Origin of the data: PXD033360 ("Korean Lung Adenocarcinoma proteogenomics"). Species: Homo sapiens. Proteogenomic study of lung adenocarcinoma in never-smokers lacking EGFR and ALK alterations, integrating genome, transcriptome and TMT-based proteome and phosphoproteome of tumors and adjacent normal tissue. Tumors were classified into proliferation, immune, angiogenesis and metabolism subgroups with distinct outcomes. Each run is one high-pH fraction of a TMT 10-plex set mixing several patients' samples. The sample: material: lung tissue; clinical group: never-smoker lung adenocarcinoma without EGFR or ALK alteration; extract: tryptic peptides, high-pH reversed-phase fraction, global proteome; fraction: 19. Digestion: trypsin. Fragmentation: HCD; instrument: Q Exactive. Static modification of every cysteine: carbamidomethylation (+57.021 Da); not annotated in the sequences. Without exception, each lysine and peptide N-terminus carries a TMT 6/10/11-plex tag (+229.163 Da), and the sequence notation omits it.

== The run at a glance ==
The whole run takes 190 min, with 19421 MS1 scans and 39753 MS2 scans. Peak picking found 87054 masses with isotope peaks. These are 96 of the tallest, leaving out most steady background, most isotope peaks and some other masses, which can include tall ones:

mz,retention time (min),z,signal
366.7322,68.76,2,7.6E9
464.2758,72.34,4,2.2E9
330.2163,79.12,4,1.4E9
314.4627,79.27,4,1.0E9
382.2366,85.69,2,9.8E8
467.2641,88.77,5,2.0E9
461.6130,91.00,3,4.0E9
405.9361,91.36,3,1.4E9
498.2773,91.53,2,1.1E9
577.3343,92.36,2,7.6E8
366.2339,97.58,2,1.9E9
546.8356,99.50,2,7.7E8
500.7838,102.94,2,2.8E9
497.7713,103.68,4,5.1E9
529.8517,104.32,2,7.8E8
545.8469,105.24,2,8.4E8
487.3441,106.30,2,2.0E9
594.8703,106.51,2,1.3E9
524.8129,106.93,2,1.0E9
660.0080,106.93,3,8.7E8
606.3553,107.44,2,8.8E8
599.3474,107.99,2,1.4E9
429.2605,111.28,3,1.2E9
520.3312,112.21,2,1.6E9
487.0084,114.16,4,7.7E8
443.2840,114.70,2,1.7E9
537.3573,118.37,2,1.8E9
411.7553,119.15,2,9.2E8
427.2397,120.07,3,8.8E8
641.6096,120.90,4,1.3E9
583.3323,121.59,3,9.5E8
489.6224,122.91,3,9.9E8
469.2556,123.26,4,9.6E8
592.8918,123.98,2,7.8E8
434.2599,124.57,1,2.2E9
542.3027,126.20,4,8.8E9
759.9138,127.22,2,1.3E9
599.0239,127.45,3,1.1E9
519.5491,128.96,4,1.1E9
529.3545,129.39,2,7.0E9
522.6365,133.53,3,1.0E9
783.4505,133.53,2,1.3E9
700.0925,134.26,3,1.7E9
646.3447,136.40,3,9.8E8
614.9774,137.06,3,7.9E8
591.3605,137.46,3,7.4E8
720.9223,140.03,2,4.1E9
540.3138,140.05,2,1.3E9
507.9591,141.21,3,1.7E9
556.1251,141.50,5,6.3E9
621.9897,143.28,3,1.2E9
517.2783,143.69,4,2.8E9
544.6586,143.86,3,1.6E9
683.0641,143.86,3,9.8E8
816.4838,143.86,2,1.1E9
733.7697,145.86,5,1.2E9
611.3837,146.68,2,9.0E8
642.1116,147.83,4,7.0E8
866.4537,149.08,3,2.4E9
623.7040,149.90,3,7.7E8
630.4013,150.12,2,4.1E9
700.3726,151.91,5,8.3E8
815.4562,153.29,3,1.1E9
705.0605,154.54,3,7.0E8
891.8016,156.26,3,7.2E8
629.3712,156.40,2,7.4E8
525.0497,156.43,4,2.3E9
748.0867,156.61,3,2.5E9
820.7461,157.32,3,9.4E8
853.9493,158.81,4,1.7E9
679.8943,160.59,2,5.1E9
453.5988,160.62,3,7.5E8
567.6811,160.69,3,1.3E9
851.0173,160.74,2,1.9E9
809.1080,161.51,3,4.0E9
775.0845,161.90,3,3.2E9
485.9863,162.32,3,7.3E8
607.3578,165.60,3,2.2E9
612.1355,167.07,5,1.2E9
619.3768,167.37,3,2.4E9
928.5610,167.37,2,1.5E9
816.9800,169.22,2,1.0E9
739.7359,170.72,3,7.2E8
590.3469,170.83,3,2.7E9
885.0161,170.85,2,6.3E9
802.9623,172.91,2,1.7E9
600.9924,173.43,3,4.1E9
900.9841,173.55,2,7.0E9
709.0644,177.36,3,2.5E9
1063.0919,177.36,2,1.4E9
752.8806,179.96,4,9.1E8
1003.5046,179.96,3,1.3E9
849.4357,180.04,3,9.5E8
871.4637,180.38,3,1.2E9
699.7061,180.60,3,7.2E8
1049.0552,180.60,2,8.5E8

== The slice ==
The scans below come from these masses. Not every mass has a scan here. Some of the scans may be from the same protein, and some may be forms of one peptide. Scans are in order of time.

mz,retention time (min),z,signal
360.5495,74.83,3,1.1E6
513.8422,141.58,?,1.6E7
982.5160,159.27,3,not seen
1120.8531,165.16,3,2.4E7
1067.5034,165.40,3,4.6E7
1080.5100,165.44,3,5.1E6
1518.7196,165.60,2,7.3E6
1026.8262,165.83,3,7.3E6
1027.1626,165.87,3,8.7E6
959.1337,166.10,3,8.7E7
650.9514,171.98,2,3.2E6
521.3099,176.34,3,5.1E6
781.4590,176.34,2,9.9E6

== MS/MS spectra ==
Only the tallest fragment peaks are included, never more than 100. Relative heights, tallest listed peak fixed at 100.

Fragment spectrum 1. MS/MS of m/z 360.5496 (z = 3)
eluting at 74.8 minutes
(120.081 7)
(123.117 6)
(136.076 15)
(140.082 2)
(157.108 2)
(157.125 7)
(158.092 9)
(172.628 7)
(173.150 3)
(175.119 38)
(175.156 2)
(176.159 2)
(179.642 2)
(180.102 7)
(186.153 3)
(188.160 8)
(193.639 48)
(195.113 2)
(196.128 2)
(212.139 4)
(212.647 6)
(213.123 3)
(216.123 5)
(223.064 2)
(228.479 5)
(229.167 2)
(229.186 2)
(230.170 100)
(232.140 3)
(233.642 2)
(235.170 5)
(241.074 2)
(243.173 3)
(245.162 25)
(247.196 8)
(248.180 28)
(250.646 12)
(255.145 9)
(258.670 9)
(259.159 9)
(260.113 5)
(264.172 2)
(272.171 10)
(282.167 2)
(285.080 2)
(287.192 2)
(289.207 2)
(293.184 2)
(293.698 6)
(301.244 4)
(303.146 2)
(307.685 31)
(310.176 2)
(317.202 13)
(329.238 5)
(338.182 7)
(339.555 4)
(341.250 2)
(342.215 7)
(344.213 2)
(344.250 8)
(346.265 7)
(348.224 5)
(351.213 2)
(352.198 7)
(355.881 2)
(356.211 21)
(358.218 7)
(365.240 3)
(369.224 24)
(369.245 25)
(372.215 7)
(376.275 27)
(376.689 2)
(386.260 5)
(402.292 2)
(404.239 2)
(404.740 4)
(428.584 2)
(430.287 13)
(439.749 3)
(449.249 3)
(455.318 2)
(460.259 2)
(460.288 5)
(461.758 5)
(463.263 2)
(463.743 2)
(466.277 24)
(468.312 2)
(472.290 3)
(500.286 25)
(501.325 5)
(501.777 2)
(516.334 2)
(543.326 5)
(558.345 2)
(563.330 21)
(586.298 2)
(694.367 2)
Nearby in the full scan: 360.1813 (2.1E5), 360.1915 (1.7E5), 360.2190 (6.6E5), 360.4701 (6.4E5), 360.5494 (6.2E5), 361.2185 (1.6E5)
Matches:
1) RMPPPPR | high
Annotation: 157.108 (y1-H2O) | 158.092 (y1-NH3) | 175.119 (y1) | 193.639 (b1 2+) | 230.170 (tag ion) | 233.642 (y4 2+) | 250.646 (b2-NH3 2+) | 255.145 (y2-NH3) | 259.159 (b2 2+) | 272.171 (y2) | 282.167 (y5 2+) | 307.685 (b3 2+) | 351.213 (y3-H2O) | 352.198 (y3-NH3) | 356.211 (b4 2+) | 369.224 (y3) | 404.740 (b5 2+) | 449.249 (y4-NH3) | 466.277 (y4) | 500.286 (b2-NH3) | 563.330 (y5) | 694.367 (y6)

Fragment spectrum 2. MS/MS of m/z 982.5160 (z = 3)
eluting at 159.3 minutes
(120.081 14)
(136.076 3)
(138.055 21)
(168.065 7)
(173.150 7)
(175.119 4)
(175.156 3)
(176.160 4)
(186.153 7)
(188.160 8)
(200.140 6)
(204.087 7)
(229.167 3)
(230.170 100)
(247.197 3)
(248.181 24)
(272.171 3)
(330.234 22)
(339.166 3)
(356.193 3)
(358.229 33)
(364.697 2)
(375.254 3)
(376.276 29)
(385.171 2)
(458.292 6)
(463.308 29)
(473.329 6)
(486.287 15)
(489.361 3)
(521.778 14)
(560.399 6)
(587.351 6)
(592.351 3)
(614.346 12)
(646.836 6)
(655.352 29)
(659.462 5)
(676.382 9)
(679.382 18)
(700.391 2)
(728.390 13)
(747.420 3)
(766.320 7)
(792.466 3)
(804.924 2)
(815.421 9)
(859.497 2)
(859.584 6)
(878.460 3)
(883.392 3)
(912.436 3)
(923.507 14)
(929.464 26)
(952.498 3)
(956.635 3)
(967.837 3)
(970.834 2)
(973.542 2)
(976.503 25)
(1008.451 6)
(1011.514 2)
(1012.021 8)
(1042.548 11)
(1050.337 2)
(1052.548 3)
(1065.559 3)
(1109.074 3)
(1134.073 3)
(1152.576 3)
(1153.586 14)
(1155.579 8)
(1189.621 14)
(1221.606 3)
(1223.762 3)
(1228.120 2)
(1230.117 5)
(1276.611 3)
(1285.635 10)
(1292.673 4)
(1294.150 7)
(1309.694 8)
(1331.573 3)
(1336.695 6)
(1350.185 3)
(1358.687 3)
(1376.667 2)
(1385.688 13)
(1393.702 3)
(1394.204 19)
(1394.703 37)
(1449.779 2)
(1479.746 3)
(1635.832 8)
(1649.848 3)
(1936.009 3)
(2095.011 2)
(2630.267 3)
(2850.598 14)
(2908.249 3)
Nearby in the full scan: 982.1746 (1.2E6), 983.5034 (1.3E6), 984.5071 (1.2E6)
Matches:
1) QQQNSNIFFLADRTEMLSESK isolated at M+1 | high
Annotation: 120.081 (Imm-F) | 230.170 (tag ion) | 330.234 (a1) | 358.229 (b1) | 376.276 (y1) | 458.292 (a2) | 463.308 (y2) | 486.287 (b2) | 592.351 (y3) | 614.346 (b3) | 646.836 (y9-NH3 2+) | 655.352 (y9 2+) | 679.382 (y4) | 700.391 (a4) | 728.390 (b4) | 792.466 (y5) | 804.924 (y12 2+) | 815.421 (b5) | 878.460 (y13 2+) | 912.436 (b6-NH3) | 923.507 (y6) | 929.464 (b6) | 976.503 (prec-NH3 3+) | 1011.514 (b15 2+) | 1012.021 (b15 2+ isotope) | 1042.548 (b7) | 1052.548 (y7) | 1065.559 (y16 2+) | 1109.074 (y17 2+) | 1189.621 (b8) | 1221.606 (y19-NH3 2+) | 1230.117 (y19 2+) | 1276.611 (b20-NH3 2+) | 1285.635 (y20-NH3 2+) | 1292.673 (y9-NH3) | 1294.150 (y20 2+) | 1309.694 (y9) | 1336.695 (b9) | 1449.779 (b10) | 1635.832 (b12)

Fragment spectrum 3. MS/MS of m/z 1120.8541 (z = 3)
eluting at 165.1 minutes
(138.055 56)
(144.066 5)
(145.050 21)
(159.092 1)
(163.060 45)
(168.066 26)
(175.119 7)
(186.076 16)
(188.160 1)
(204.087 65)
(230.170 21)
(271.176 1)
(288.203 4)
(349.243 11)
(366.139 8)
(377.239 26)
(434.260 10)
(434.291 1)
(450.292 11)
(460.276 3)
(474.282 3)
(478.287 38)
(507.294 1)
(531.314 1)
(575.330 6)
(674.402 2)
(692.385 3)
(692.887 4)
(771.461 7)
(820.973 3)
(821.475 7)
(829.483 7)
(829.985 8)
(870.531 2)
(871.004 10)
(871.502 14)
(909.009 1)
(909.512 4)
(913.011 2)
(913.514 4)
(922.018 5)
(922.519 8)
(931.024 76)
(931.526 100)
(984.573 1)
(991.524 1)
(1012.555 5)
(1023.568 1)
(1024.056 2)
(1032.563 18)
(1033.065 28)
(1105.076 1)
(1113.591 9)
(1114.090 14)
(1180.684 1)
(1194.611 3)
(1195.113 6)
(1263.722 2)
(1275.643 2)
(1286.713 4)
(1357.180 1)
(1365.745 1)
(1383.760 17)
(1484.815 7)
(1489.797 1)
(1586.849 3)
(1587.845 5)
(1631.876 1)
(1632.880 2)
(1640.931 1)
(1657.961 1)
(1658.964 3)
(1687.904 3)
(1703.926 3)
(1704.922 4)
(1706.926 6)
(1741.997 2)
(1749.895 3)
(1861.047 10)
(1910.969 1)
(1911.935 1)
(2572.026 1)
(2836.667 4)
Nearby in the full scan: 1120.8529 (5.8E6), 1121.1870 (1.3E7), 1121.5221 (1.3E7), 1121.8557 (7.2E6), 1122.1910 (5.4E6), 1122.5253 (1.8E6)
Matches:
1) FTPPVVN(HexNAc2Hex8)VTWLR | fairly high
Annotation: 138.055 (HexNAc fragment oxonium) | 144.066 (HexNAc fragment oxonium) | 159.092 (Imm-W) | 168.066 (HexNAc-2H2O oxonium) | 175.119 (y1) | 186.076 (HexNAc-H2O oxonium) | 204.087 (HexNAc oxonium) | 230.170 (tag ion) | 271.176 (y2-NH3) | 288.203 (y2) | 349.243 (a1) | 366.139 (HexHexNAc oxonium) | 377.239 (b1) | 450.292 (a2) | 460.276 (b2-H2O) | 474.282 (y3) | 478.287 (b2) | 507.294 (internal PPVVN) | 674.402 (y5) | 771.461 (b5) | 829.483 (Y0 2+) | 829.985 (Y0 2+ isotope) | 870.531 (b6) | 931.024 (Y1 2+) | 931.526 (Y1 2+ isotope) | 984.573 (b7) | 1032.563 (Y2 2+) | 1033.065 (Y2 2+ isotope) | 1113.591 (Y3 2+) | 1114.090 (Y3 2+ isotope) | 1180.684 (y10) | 1194.611 (Y4 2+) | 1195.113 (Y4 2+ isotope) | 1263.722 (y11-H2O) | 1275.643 (Y5 2+) | 1657.961 (Y0) | 1861.047 (Y1)

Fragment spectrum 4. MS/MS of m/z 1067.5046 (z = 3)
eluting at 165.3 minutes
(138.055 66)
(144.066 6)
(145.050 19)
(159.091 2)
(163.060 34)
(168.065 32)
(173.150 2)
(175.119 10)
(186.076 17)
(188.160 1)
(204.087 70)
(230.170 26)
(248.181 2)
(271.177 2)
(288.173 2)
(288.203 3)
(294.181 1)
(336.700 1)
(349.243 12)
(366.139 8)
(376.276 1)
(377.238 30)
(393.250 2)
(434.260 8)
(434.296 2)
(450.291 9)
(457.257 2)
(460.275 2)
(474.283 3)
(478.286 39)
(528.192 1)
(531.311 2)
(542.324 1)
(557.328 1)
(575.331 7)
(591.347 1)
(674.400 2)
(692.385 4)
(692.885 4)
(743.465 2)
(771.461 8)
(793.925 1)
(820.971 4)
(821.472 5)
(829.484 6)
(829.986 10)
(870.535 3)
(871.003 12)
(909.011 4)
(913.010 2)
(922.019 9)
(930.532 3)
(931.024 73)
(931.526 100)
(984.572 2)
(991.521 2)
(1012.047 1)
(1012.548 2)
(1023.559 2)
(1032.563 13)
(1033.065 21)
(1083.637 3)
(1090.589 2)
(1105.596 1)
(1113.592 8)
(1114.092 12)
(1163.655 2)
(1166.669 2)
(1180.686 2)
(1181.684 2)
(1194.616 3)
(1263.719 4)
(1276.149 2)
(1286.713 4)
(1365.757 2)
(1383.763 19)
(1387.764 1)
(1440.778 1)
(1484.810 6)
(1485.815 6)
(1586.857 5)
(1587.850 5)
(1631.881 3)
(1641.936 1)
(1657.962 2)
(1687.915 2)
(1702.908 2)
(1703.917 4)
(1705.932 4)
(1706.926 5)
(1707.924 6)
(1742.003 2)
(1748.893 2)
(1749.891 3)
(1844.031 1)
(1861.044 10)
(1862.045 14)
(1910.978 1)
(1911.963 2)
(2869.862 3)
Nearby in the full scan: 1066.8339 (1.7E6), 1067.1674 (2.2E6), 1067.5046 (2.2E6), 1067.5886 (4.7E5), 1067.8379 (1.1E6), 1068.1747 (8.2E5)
Matches:
1) FTPPVVN(HexNAc2Hex7)VTWLR isolated at M+2 | fairly high
Annotation: 138.055 (HexNAc fragment oxonium) | 144.066 (HexNAc fragment oxonium) | 159.091 (Imm-W) | 168.065 (HexNAc-2H2O oxonium) | 175.119 (y1) | 186.076 (HexNAc-H2O oxonium) | 204.087 (HexNAc oxonium) | 230.170 (tag ion) | 271.177 (y2-NH3) | 288.203 (y2) | 294.181 (internal PPV) | 349.243 (a1) | 366.139 (HexHexNAc oxonium) | 377.238 (b1) | 393.250 (internal PPVV) | 450.291 (a2) | 457.257 (y3-NH3) | 460.275 (b2-H2O) | 474.283 (y3) | 478.286 (b2) | 528.192 (Hex2HexNAc oxonium) | 542.324 (y9 2+) | 557.328 (b3-H2O) | 674.400 (y5) | 743.465 (a5) | 771.461 (b5) | 829.484 (Y0 2+) | 829.986 (Y0 2+ isotope) | 870.535 (b6) | 931.024 (Y1 2+) | 931.526 (Y1 2+ isotope) | 984.572 (b7) | 1032.563 (Y2 2+) | 1033.065 (Y2 2+ isotope) | 1083.637 (b8) | 1113.592 (Y3 2+) | 1114.092 (Y3 2+ isotope) | 1163.655 (y10-NH3) | 1166.669 (b9-H2O) | 1180.686 (y10) | 1181.684 (y10 isotope) | 1194.616 (Y4 2+) | 1263.719 (y11-H2O) | 1657.962 (Y0) | 1861.044 (Y1) | 1862.045 (Y1 isotope)

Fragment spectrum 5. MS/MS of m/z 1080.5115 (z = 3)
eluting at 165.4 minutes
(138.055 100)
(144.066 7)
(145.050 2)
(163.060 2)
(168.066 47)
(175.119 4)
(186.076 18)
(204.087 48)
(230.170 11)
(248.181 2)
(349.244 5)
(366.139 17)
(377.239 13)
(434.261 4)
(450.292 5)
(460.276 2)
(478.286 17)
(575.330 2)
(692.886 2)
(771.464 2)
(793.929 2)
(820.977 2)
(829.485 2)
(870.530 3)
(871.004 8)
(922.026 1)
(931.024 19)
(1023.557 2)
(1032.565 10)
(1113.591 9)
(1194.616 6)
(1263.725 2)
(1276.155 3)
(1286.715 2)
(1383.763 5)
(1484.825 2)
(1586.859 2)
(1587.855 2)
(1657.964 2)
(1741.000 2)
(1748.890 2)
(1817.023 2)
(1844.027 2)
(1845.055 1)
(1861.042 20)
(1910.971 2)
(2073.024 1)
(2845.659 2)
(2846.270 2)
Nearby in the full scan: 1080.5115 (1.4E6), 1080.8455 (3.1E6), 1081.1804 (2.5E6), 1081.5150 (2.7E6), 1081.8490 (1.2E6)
Matches:
1) FTPPVVN(HexNAc3Hex6)VTWLR | fairly high
Annotation: 138.055 (HexNAc fragment oxonium) | 144.066 (HexNAc fragment oxonium) | 168.066 (HexNAc-2H2O oxonium) | 175.119 (y1) | 186.076 (HexNAc-H2O oxonium) | 204.087 (HexNAc oxonium) | 230.170 (tag ion) | 349.244 (a1) | 366.139 (HexHexNAc oxonium) | 377.239 (b1) | 450.292 (a2) | 460.276 (b2-H2O) | 478.286 (b2) | 771.464 (b5) | 829.485 (Y0 2+) | 870.530 (b6) | 931.024 (Y1 2+) | 1032.565 (Y2 2+) | 1113.591 (Y3 2+) | 1194.616 (Y4 2+) | 1263.725 (y11-H2O) | 1657.964 (Y0) | 1861.042 (Y1)

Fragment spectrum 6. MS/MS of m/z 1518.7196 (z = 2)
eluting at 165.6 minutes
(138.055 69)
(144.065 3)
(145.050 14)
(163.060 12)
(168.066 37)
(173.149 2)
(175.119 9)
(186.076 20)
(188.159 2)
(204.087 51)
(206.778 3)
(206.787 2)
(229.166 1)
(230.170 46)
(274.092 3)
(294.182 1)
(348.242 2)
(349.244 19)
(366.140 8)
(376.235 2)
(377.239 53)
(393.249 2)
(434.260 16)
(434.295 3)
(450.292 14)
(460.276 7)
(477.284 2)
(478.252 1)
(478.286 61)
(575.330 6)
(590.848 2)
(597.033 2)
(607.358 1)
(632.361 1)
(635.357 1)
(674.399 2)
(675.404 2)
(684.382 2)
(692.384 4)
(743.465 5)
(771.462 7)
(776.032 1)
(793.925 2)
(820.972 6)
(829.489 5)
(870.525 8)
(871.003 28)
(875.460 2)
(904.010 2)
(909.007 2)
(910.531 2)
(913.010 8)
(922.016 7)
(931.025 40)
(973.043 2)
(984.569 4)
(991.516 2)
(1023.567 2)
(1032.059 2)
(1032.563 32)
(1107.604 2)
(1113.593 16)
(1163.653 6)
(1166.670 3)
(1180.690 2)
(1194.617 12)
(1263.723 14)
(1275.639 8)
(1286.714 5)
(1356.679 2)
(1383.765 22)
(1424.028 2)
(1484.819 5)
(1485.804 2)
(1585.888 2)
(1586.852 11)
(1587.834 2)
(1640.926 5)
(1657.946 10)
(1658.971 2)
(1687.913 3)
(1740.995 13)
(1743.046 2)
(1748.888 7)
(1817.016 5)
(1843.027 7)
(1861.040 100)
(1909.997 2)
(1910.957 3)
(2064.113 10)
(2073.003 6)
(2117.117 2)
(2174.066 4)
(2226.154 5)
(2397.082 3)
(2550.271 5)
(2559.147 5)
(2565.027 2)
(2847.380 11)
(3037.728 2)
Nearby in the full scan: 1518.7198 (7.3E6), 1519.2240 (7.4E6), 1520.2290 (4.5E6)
Matches:
1) FTPPVVN(HexNAc2Hex6)VTWLR | fairly high
Annotation: 138.055 (HexNAc fragment oxonium) | 144.065 (HexNAc fragment oxonium) | 168.066 (HexNAc-2H2O oxonium) | 175.119 (y1) | 186.076 (HexNAc-H2O oxonium) | 204.087 (HexNAc oxonium) | 230.170 (tag ion) | 294.182 (internal PPV) | 349.244 (a1) | 366.140 (HexHexNAc oxonium) | 377.239 (b1) | 393.249 (internal PPVV) | 450.292 (a2) | 460.276 (b2-H2O) | 478.286 (b2) | 590.848 (y10 2+) | 632.361 (y11-H2O 2+) | 674.399 (y5) | 743.465 (a5) | 771.462 (b5) | 829.489 (Y0 2+) | 870.525 (b6) | 931.025 (Y1 2+) | 984.569 (b7) | 1032.563 (Y2 2+) | 1113.593 (Y3 2+) | 1163.653 (y10-NH3) | 1166.670 (b9-H2O) | 1180.690 (y10) | 1194.617 (Y4 2+) | 1263.723 (y11-H2O) | 1275.639 (Y5 2+) | 1657.946 (Y0) | 1861.040 (Y1) | 2064.113 (Y2) | 2226.154 (Y3) | 2550.271 (Y5)

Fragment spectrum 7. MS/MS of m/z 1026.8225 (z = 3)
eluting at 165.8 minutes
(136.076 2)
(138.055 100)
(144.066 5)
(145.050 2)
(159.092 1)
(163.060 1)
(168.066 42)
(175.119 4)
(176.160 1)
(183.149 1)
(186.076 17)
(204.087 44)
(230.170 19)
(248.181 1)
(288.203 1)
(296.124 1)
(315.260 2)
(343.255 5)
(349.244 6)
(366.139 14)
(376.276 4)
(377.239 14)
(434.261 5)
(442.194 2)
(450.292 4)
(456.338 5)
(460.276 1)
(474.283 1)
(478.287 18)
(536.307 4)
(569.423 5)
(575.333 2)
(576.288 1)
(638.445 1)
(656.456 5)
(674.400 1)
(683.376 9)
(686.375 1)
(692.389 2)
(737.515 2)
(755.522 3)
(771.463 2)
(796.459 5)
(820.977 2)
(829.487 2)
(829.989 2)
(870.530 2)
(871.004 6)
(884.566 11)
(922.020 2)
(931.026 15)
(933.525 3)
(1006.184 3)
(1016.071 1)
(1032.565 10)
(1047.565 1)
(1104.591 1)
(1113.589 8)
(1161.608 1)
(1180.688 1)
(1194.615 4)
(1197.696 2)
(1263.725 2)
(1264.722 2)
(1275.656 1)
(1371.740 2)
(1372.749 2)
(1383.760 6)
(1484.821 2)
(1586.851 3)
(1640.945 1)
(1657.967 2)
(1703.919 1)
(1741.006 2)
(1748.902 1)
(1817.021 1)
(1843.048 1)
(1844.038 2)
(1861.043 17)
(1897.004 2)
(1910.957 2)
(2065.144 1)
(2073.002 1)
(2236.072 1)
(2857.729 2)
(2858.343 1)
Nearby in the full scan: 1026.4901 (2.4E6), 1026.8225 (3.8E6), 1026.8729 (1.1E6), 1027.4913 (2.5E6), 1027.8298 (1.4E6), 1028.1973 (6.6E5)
Matches:
1) FTPPVVN(HexNAc3Hex5)VTWLR isolated at M+1 | fairly high
Annotation: 138.055 (HexNAc fragment oxonium) | 144.066 (HexNAc fragment oxonium) | 159.092 (Imm-W) | 168.066 (HexNAc-2H2O oxonium) | 175.119 (y1) | 186.076 (HexNAc-H2O oxonium) | 204.087 (HexNAc oxonium) | 230.170 (tag ion) | 288.203 (y2) | 349.244 (a1) | 366.139 (HexHexNAc oxonium) | 377.239 (b1) | 450.292 (a2) | 460.276 (b2-H2O) | 474.283 (y3) | 478.287 (b2) | 674.400 (y5) | 771.463 (b5) | 829.487 (Y0 2+) | 829.989 (Y0 2+ isotope) | 870.530 (b6) | 931.026 (Y1 2+) | 1032.565 (Y2 2+) | 1113.589 (Y3 2+) | 1180.688 (y10) | 1194.615 (Y4 2+) | 1263.725 (y11-H2O) | 1264.722 (y11-H2O isotope) | 1275.656 (Y5 2+) | 1657.967 (Y0) | 1861.043 (Y1)

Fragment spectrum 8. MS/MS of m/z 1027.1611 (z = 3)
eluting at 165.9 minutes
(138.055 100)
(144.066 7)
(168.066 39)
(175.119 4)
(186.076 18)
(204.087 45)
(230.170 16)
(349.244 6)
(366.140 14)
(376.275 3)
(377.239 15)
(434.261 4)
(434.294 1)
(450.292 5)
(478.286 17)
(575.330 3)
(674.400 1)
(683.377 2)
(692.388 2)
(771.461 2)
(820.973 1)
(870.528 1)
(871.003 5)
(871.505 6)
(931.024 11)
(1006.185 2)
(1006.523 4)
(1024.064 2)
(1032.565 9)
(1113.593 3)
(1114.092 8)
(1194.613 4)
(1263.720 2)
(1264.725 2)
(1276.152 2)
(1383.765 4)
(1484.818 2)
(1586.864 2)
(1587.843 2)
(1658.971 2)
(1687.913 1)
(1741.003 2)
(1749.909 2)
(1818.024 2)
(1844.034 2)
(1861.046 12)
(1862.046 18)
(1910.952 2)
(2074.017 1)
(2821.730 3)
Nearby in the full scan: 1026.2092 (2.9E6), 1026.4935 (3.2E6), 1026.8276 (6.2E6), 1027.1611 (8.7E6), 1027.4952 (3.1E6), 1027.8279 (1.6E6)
Matches:
1) FTPPVVN(HexNAc3Hex5)VTWLR isolated at M+2 | fairly high
Annotation: 138.055 (HexNAc fragment oxonium) | 144.066 (HexNAc fragment oxonium) | 168.066 (HexNAc-2H2O oxonium) | 175.119 (y1) | 186.076 (HexNAc-H2O oxonium) | 204.087 (HexNAc oxonium) | 230.170 (tag ion) | 349.244 (a1) | 366.140 (HexHexNAc oxonium) | 377.239 (b1) | 450.292 (a2) | 478.286 (b2) | 674.400 (y5) | 771.461 (b5) | 870.528 (b6) | 931.024 (Y1 2+) | 1032.565 (Y2 2+) | 1113.593 (Y3 2+) | 1114.092 (Y3 2+ isotope) | 1194.613 (Y4 2+) | 1263.720 (y11-H2O) | 1264.725 (y11-H2O isotope) | 1861.046 (Y1) | 1862.046 (Y1 isotope)

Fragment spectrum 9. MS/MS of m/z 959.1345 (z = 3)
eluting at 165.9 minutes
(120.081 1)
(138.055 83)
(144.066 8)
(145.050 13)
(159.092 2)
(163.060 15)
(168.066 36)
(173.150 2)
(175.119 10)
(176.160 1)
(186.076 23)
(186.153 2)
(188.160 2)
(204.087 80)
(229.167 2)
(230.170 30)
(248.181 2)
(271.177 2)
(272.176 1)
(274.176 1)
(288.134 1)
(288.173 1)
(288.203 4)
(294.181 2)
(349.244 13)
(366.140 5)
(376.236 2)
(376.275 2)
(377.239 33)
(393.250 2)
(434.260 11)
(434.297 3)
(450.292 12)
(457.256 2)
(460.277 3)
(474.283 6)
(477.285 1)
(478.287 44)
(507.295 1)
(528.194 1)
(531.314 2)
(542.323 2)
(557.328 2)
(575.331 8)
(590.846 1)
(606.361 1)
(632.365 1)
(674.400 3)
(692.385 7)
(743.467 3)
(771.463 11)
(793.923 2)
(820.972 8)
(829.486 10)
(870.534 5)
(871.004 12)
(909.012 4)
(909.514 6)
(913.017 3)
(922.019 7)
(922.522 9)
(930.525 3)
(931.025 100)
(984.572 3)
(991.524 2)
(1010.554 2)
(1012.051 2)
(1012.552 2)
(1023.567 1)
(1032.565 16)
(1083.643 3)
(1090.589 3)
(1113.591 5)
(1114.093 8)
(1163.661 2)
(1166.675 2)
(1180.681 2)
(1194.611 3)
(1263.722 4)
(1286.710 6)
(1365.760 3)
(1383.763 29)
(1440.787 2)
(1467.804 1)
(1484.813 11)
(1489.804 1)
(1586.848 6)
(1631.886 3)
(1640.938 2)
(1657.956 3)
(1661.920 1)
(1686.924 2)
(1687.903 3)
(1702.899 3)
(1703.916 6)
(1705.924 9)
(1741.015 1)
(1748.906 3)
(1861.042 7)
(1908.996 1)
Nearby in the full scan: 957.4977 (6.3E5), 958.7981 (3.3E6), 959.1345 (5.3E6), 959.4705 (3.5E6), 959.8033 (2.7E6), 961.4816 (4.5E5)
Matches:
1) FTPPVVN(HexNAc2Hex5)VTWLR isolated at M+1 | fairly high
Annotation: 120.081 (Imm-F) | 138.055 (HexNAc fragment oxonium) | 144.066 (HexNAc fragment oxonium) | 159.092 (Imm-W) | 168.066 (HexNAc-2H2O oxonium) | 175.119 (y1) | 186.076 (HexNAc-H2O oxonium) | 204.087 (HexNAc oxonium) | 230.170 (tag ion) | 271.177 (y2-NH3) | 288.134 (internal TW) | 288.203 (y2) | 294.181 (internal PPV) | 349.244 (a1) | 366.140 (HexHexNAc oxonium) | 377.239 (b1) | 393.250 (internal PPVV) | 450.292 (a2) | 457.256 (y3-NH3) | 460.277 (b2-H2O) | 474.283 (y3) | 478.287 (b2) | 507.295 (internal PPVVN) | 528.194 (Hex2HexNAc oxonium) | 542.323 (y9 2+) | 557.328 (b3-H2O) | 590.846 (y10 2+) | 606.361 (internal PPVVNV) | 632.365 (y11-H2O 2+) | 674.400 (y5) | 743.467 (a5) | 771.463 (b5) | 829.486 (Y0 2+) | 870.534 (b6) | 931.025 (Y1 2+) | 984.572 (b7) | 1032.565 (Y2 2+) | 1083.643 (b8) | 1113.591 (Y3 2+) | 1114.093 (Y3 2+ isotope) | 1163.661 (y10-NH3) | 1166.675 (b9-H2O) | 1180.681 (y10) | 1194.611 (Y4 2+) | 1263.722 (y11-H2O) | 1657.956 (Y0) | 1861.042 (Y1)

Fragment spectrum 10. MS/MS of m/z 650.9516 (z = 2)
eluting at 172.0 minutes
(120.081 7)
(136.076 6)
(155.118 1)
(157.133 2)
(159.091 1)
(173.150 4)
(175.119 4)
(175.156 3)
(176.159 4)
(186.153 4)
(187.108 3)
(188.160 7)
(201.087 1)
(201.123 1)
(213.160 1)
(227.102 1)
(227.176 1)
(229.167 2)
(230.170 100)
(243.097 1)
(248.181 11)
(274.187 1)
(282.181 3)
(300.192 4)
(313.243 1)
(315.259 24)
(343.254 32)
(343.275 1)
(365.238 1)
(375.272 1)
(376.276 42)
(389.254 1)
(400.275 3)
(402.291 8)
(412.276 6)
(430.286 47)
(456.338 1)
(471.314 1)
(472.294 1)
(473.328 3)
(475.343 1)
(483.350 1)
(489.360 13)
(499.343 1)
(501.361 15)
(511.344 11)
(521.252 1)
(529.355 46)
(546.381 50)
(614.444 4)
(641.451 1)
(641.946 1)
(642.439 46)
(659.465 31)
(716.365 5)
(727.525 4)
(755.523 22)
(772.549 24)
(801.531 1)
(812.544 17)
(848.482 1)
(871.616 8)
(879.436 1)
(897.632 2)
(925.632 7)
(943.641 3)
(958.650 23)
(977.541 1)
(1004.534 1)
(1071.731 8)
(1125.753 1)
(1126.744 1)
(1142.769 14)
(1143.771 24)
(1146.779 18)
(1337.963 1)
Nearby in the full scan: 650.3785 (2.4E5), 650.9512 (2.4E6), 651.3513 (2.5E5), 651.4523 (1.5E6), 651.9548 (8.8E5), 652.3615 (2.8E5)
Matches:
1) LSVLLGLK | high
Annotation: 187.108 (internal SV) | 213.160 (internal VL) | 227.176 (internal LL) | 230.170 (tag ion) | 282.181 (internal SVL-H2O) | 300.192 (internal SVL) | 315.259 (a1) | 343.254 (b1) | 376.276 (y1) | 402.291 (a2) | 412.276 (b2-H2O) | 430.286 (b2) | 471.314 (y7-NH3 2+) | 489.360 (y2) | 501.361 (a3) | 511.344 (b3-H2O) | 529.355 (b3) | 546.381 (y3) | 614.444 (a4) | 641.451 (y4-H2O) | 641.946 (prec-H2O 2+) | 642.439 (b4) | 659.465 (y4) | 727.525 (a5) | 755.523 (b5) | 772.549 (y5) | 812.544 (b6) | 871.616 (y6) | 897.632 (a7) | 925.632 (b7) | 958.650 (y7)

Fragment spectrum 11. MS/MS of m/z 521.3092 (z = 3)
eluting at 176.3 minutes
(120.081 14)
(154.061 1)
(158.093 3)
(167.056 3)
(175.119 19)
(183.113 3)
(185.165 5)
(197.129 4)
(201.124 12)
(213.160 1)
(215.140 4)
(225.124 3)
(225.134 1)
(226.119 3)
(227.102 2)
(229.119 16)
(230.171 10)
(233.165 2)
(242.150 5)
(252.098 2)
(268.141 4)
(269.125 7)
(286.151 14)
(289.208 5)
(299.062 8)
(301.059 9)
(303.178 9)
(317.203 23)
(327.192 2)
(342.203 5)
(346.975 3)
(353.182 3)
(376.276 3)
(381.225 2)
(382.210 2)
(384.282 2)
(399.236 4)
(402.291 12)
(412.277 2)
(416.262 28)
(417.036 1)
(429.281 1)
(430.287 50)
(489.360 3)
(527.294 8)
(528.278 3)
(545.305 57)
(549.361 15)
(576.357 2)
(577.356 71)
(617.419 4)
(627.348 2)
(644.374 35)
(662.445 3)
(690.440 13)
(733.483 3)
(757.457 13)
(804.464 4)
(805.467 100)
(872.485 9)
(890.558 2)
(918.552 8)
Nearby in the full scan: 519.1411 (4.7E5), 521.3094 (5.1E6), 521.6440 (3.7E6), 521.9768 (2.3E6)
Matches:
1) SLFLDLVELQR | high
Annotation: 120.081 (Imm-F) | 158.093 (y1-NH3) | 175.119 (y1) | 185.165 (internal LV-CO) | 201.124 (internal LD-CO) | 213.160 (internal LV) | 229.119 (internal LD) | 230.171 (tag ion) | 242.150 (internal LQ) | 286.151 (y2-NH3) | 289.208 (a1) | 303.178 (y2) | 317.203 (b1) | 342.203 (internal LDL) | 399.236 (y3-NH3) | 402.291 (a2) | 412.277 (b2-H2O) | 416.262 (y3) | 430.287 (b2) | 527.294 (y4-H2O) | 528.278 (y4-NH3) | 545.305 (y4) | 549.361 (a3) | 577.356 (b3) | 627.348 (y5-NH3) | 644.374 (y5) | 662.445 (a4) | 690.440 (b4) | 757.457 (y6) | 805.467 (b5) | 872.485 (y7) | 890.558 (a6) | 918.552 (b6)

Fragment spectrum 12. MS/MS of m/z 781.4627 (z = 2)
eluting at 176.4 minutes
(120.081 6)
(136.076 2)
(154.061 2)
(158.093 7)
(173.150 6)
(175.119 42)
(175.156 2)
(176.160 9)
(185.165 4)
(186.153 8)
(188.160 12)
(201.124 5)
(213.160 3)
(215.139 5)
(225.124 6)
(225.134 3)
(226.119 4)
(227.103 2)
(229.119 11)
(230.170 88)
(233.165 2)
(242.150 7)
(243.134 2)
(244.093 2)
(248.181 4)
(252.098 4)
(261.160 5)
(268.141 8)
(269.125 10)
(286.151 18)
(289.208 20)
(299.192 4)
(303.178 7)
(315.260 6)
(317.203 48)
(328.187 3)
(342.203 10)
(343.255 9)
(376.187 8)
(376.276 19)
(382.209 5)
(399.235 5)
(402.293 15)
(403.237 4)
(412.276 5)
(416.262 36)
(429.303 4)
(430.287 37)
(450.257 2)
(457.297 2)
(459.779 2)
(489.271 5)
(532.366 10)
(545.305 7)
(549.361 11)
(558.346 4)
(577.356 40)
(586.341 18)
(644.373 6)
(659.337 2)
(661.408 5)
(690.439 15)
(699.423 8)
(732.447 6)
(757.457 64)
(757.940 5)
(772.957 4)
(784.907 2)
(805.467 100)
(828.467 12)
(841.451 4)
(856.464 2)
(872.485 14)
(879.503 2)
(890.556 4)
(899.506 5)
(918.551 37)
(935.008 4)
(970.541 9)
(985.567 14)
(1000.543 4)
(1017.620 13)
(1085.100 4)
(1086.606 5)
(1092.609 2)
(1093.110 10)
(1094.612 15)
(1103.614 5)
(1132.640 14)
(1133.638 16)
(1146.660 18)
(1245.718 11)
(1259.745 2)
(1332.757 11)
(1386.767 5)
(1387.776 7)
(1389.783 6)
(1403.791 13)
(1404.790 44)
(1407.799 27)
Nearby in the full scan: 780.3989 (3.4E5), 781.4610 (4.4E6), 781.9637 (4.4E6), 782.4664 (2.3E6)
The same neutral mass as scan 11, at another charge and at about the same time. Shared peaks include that scan's b6, y1, y2, y3, y4, y5, y6 and y7.
Matches:
1) SLFLDLVELQR | high
Annotation: 120.081 (Imm-F) | 158.093 (y1-NH3) | 175.119 (y1) | 185.165 (internal LV-CO) | 201.124 (internal LD-CO) | 213.160 (internal LV) | 215.139 (internal EL-CO) | 225.124 (internal EL-H2O) | 229.119 (internal LD) | 230.170 (tag ion) | 233.165 (internal LF-CO) | 242.150 (internal LQ) | 243.134 (internal EL) | 261.160 (internal LF) | 286.151 (y2-NH3) | 289.208 (a1) | 303.178 (y2) | 317.203 (b1) | 328.187 (internal DLV) | 342.203 (internal LDL) | 376.187 (internal FLD) | 399.235 (y3-NH3) | 402.293 (a2) | 412.276 (b2-H2O) | 416.262 (y3) | 430.287 (b2) | 489.271 (internal LFLD) | 545.305 (y4) | 549.361 (a3) | 577.356 (b3) | 644.373 (y5) | 690.439 (b4) | 757.457 (y6) | 805.467 (b5) | 872.485 (y7) | 890.556 (a6) | 918.551 (b6) | 985.567 (y8) | 1017.620 (b7) | 1132.640 (y9) | 1133.638 (y9 isotope) | 1146.660 (b8) | 1245.718 (y10) | 1259.745 (b9)
Looks chimeric with: LNEIEAALRELEAEGVK [z=3] - 376.276 (y1) | 457.297 (b2) | 532.366 (y3) | 586.341 (b3) | 661.408 (y4) | 699.423 (b4) | 732.447 (y5) | 828.467 (b5) | 899.506 (b6) | 970.541 (b7) | 1103.614 (y8)

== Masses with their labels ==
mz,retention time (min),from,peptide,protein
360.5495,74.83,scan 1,RMPPPPR,SRRM1
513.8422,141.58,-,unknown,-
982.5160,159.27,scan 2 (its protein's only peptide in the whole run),QQQNSNIFFLADRTEMLSESK isolated at M+1,ASDURF (rests on one peptide)
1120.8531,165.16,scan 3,FTPPVVN(HexNAc2Hex8)VTWLR,HLA-DRA
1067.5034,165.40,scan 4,FTPPVVN(HexNAc2Hex7)VTWLR isolated at M+2,HLA-DRA
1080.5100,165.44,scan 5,FTPPVVN(HexNAc3Hex6)VTWLR,HLA-DRA
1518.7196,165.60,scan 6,FTPPVVN(HexNAc2Hex6)VTWLR,HLA-DRA
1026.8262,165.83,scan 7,FTPPVVN(HexNAc3Hex5)VTWLR isolated at M+1,HLA-DRA
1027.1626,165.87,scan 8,FTPPVVN(HexNAc3Hex5)VTWLR isolated at M+2,HLA-DRA
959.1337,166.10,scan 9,FTPPVVN(HexNAc2Hex5)VTWLR isolated at M+1,HLA-DRA
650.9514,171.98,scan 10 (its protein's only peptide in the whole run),LSVLLGLK,ARL6 (rests on one peptide)
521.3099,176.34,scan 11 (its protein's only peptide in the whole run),SLFLDLVELQR,ACOX3 (rests on one peptide)
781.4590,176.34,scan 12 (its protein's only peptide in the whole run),SLFLDLVELQR,ACOX3 (rests on one peptide)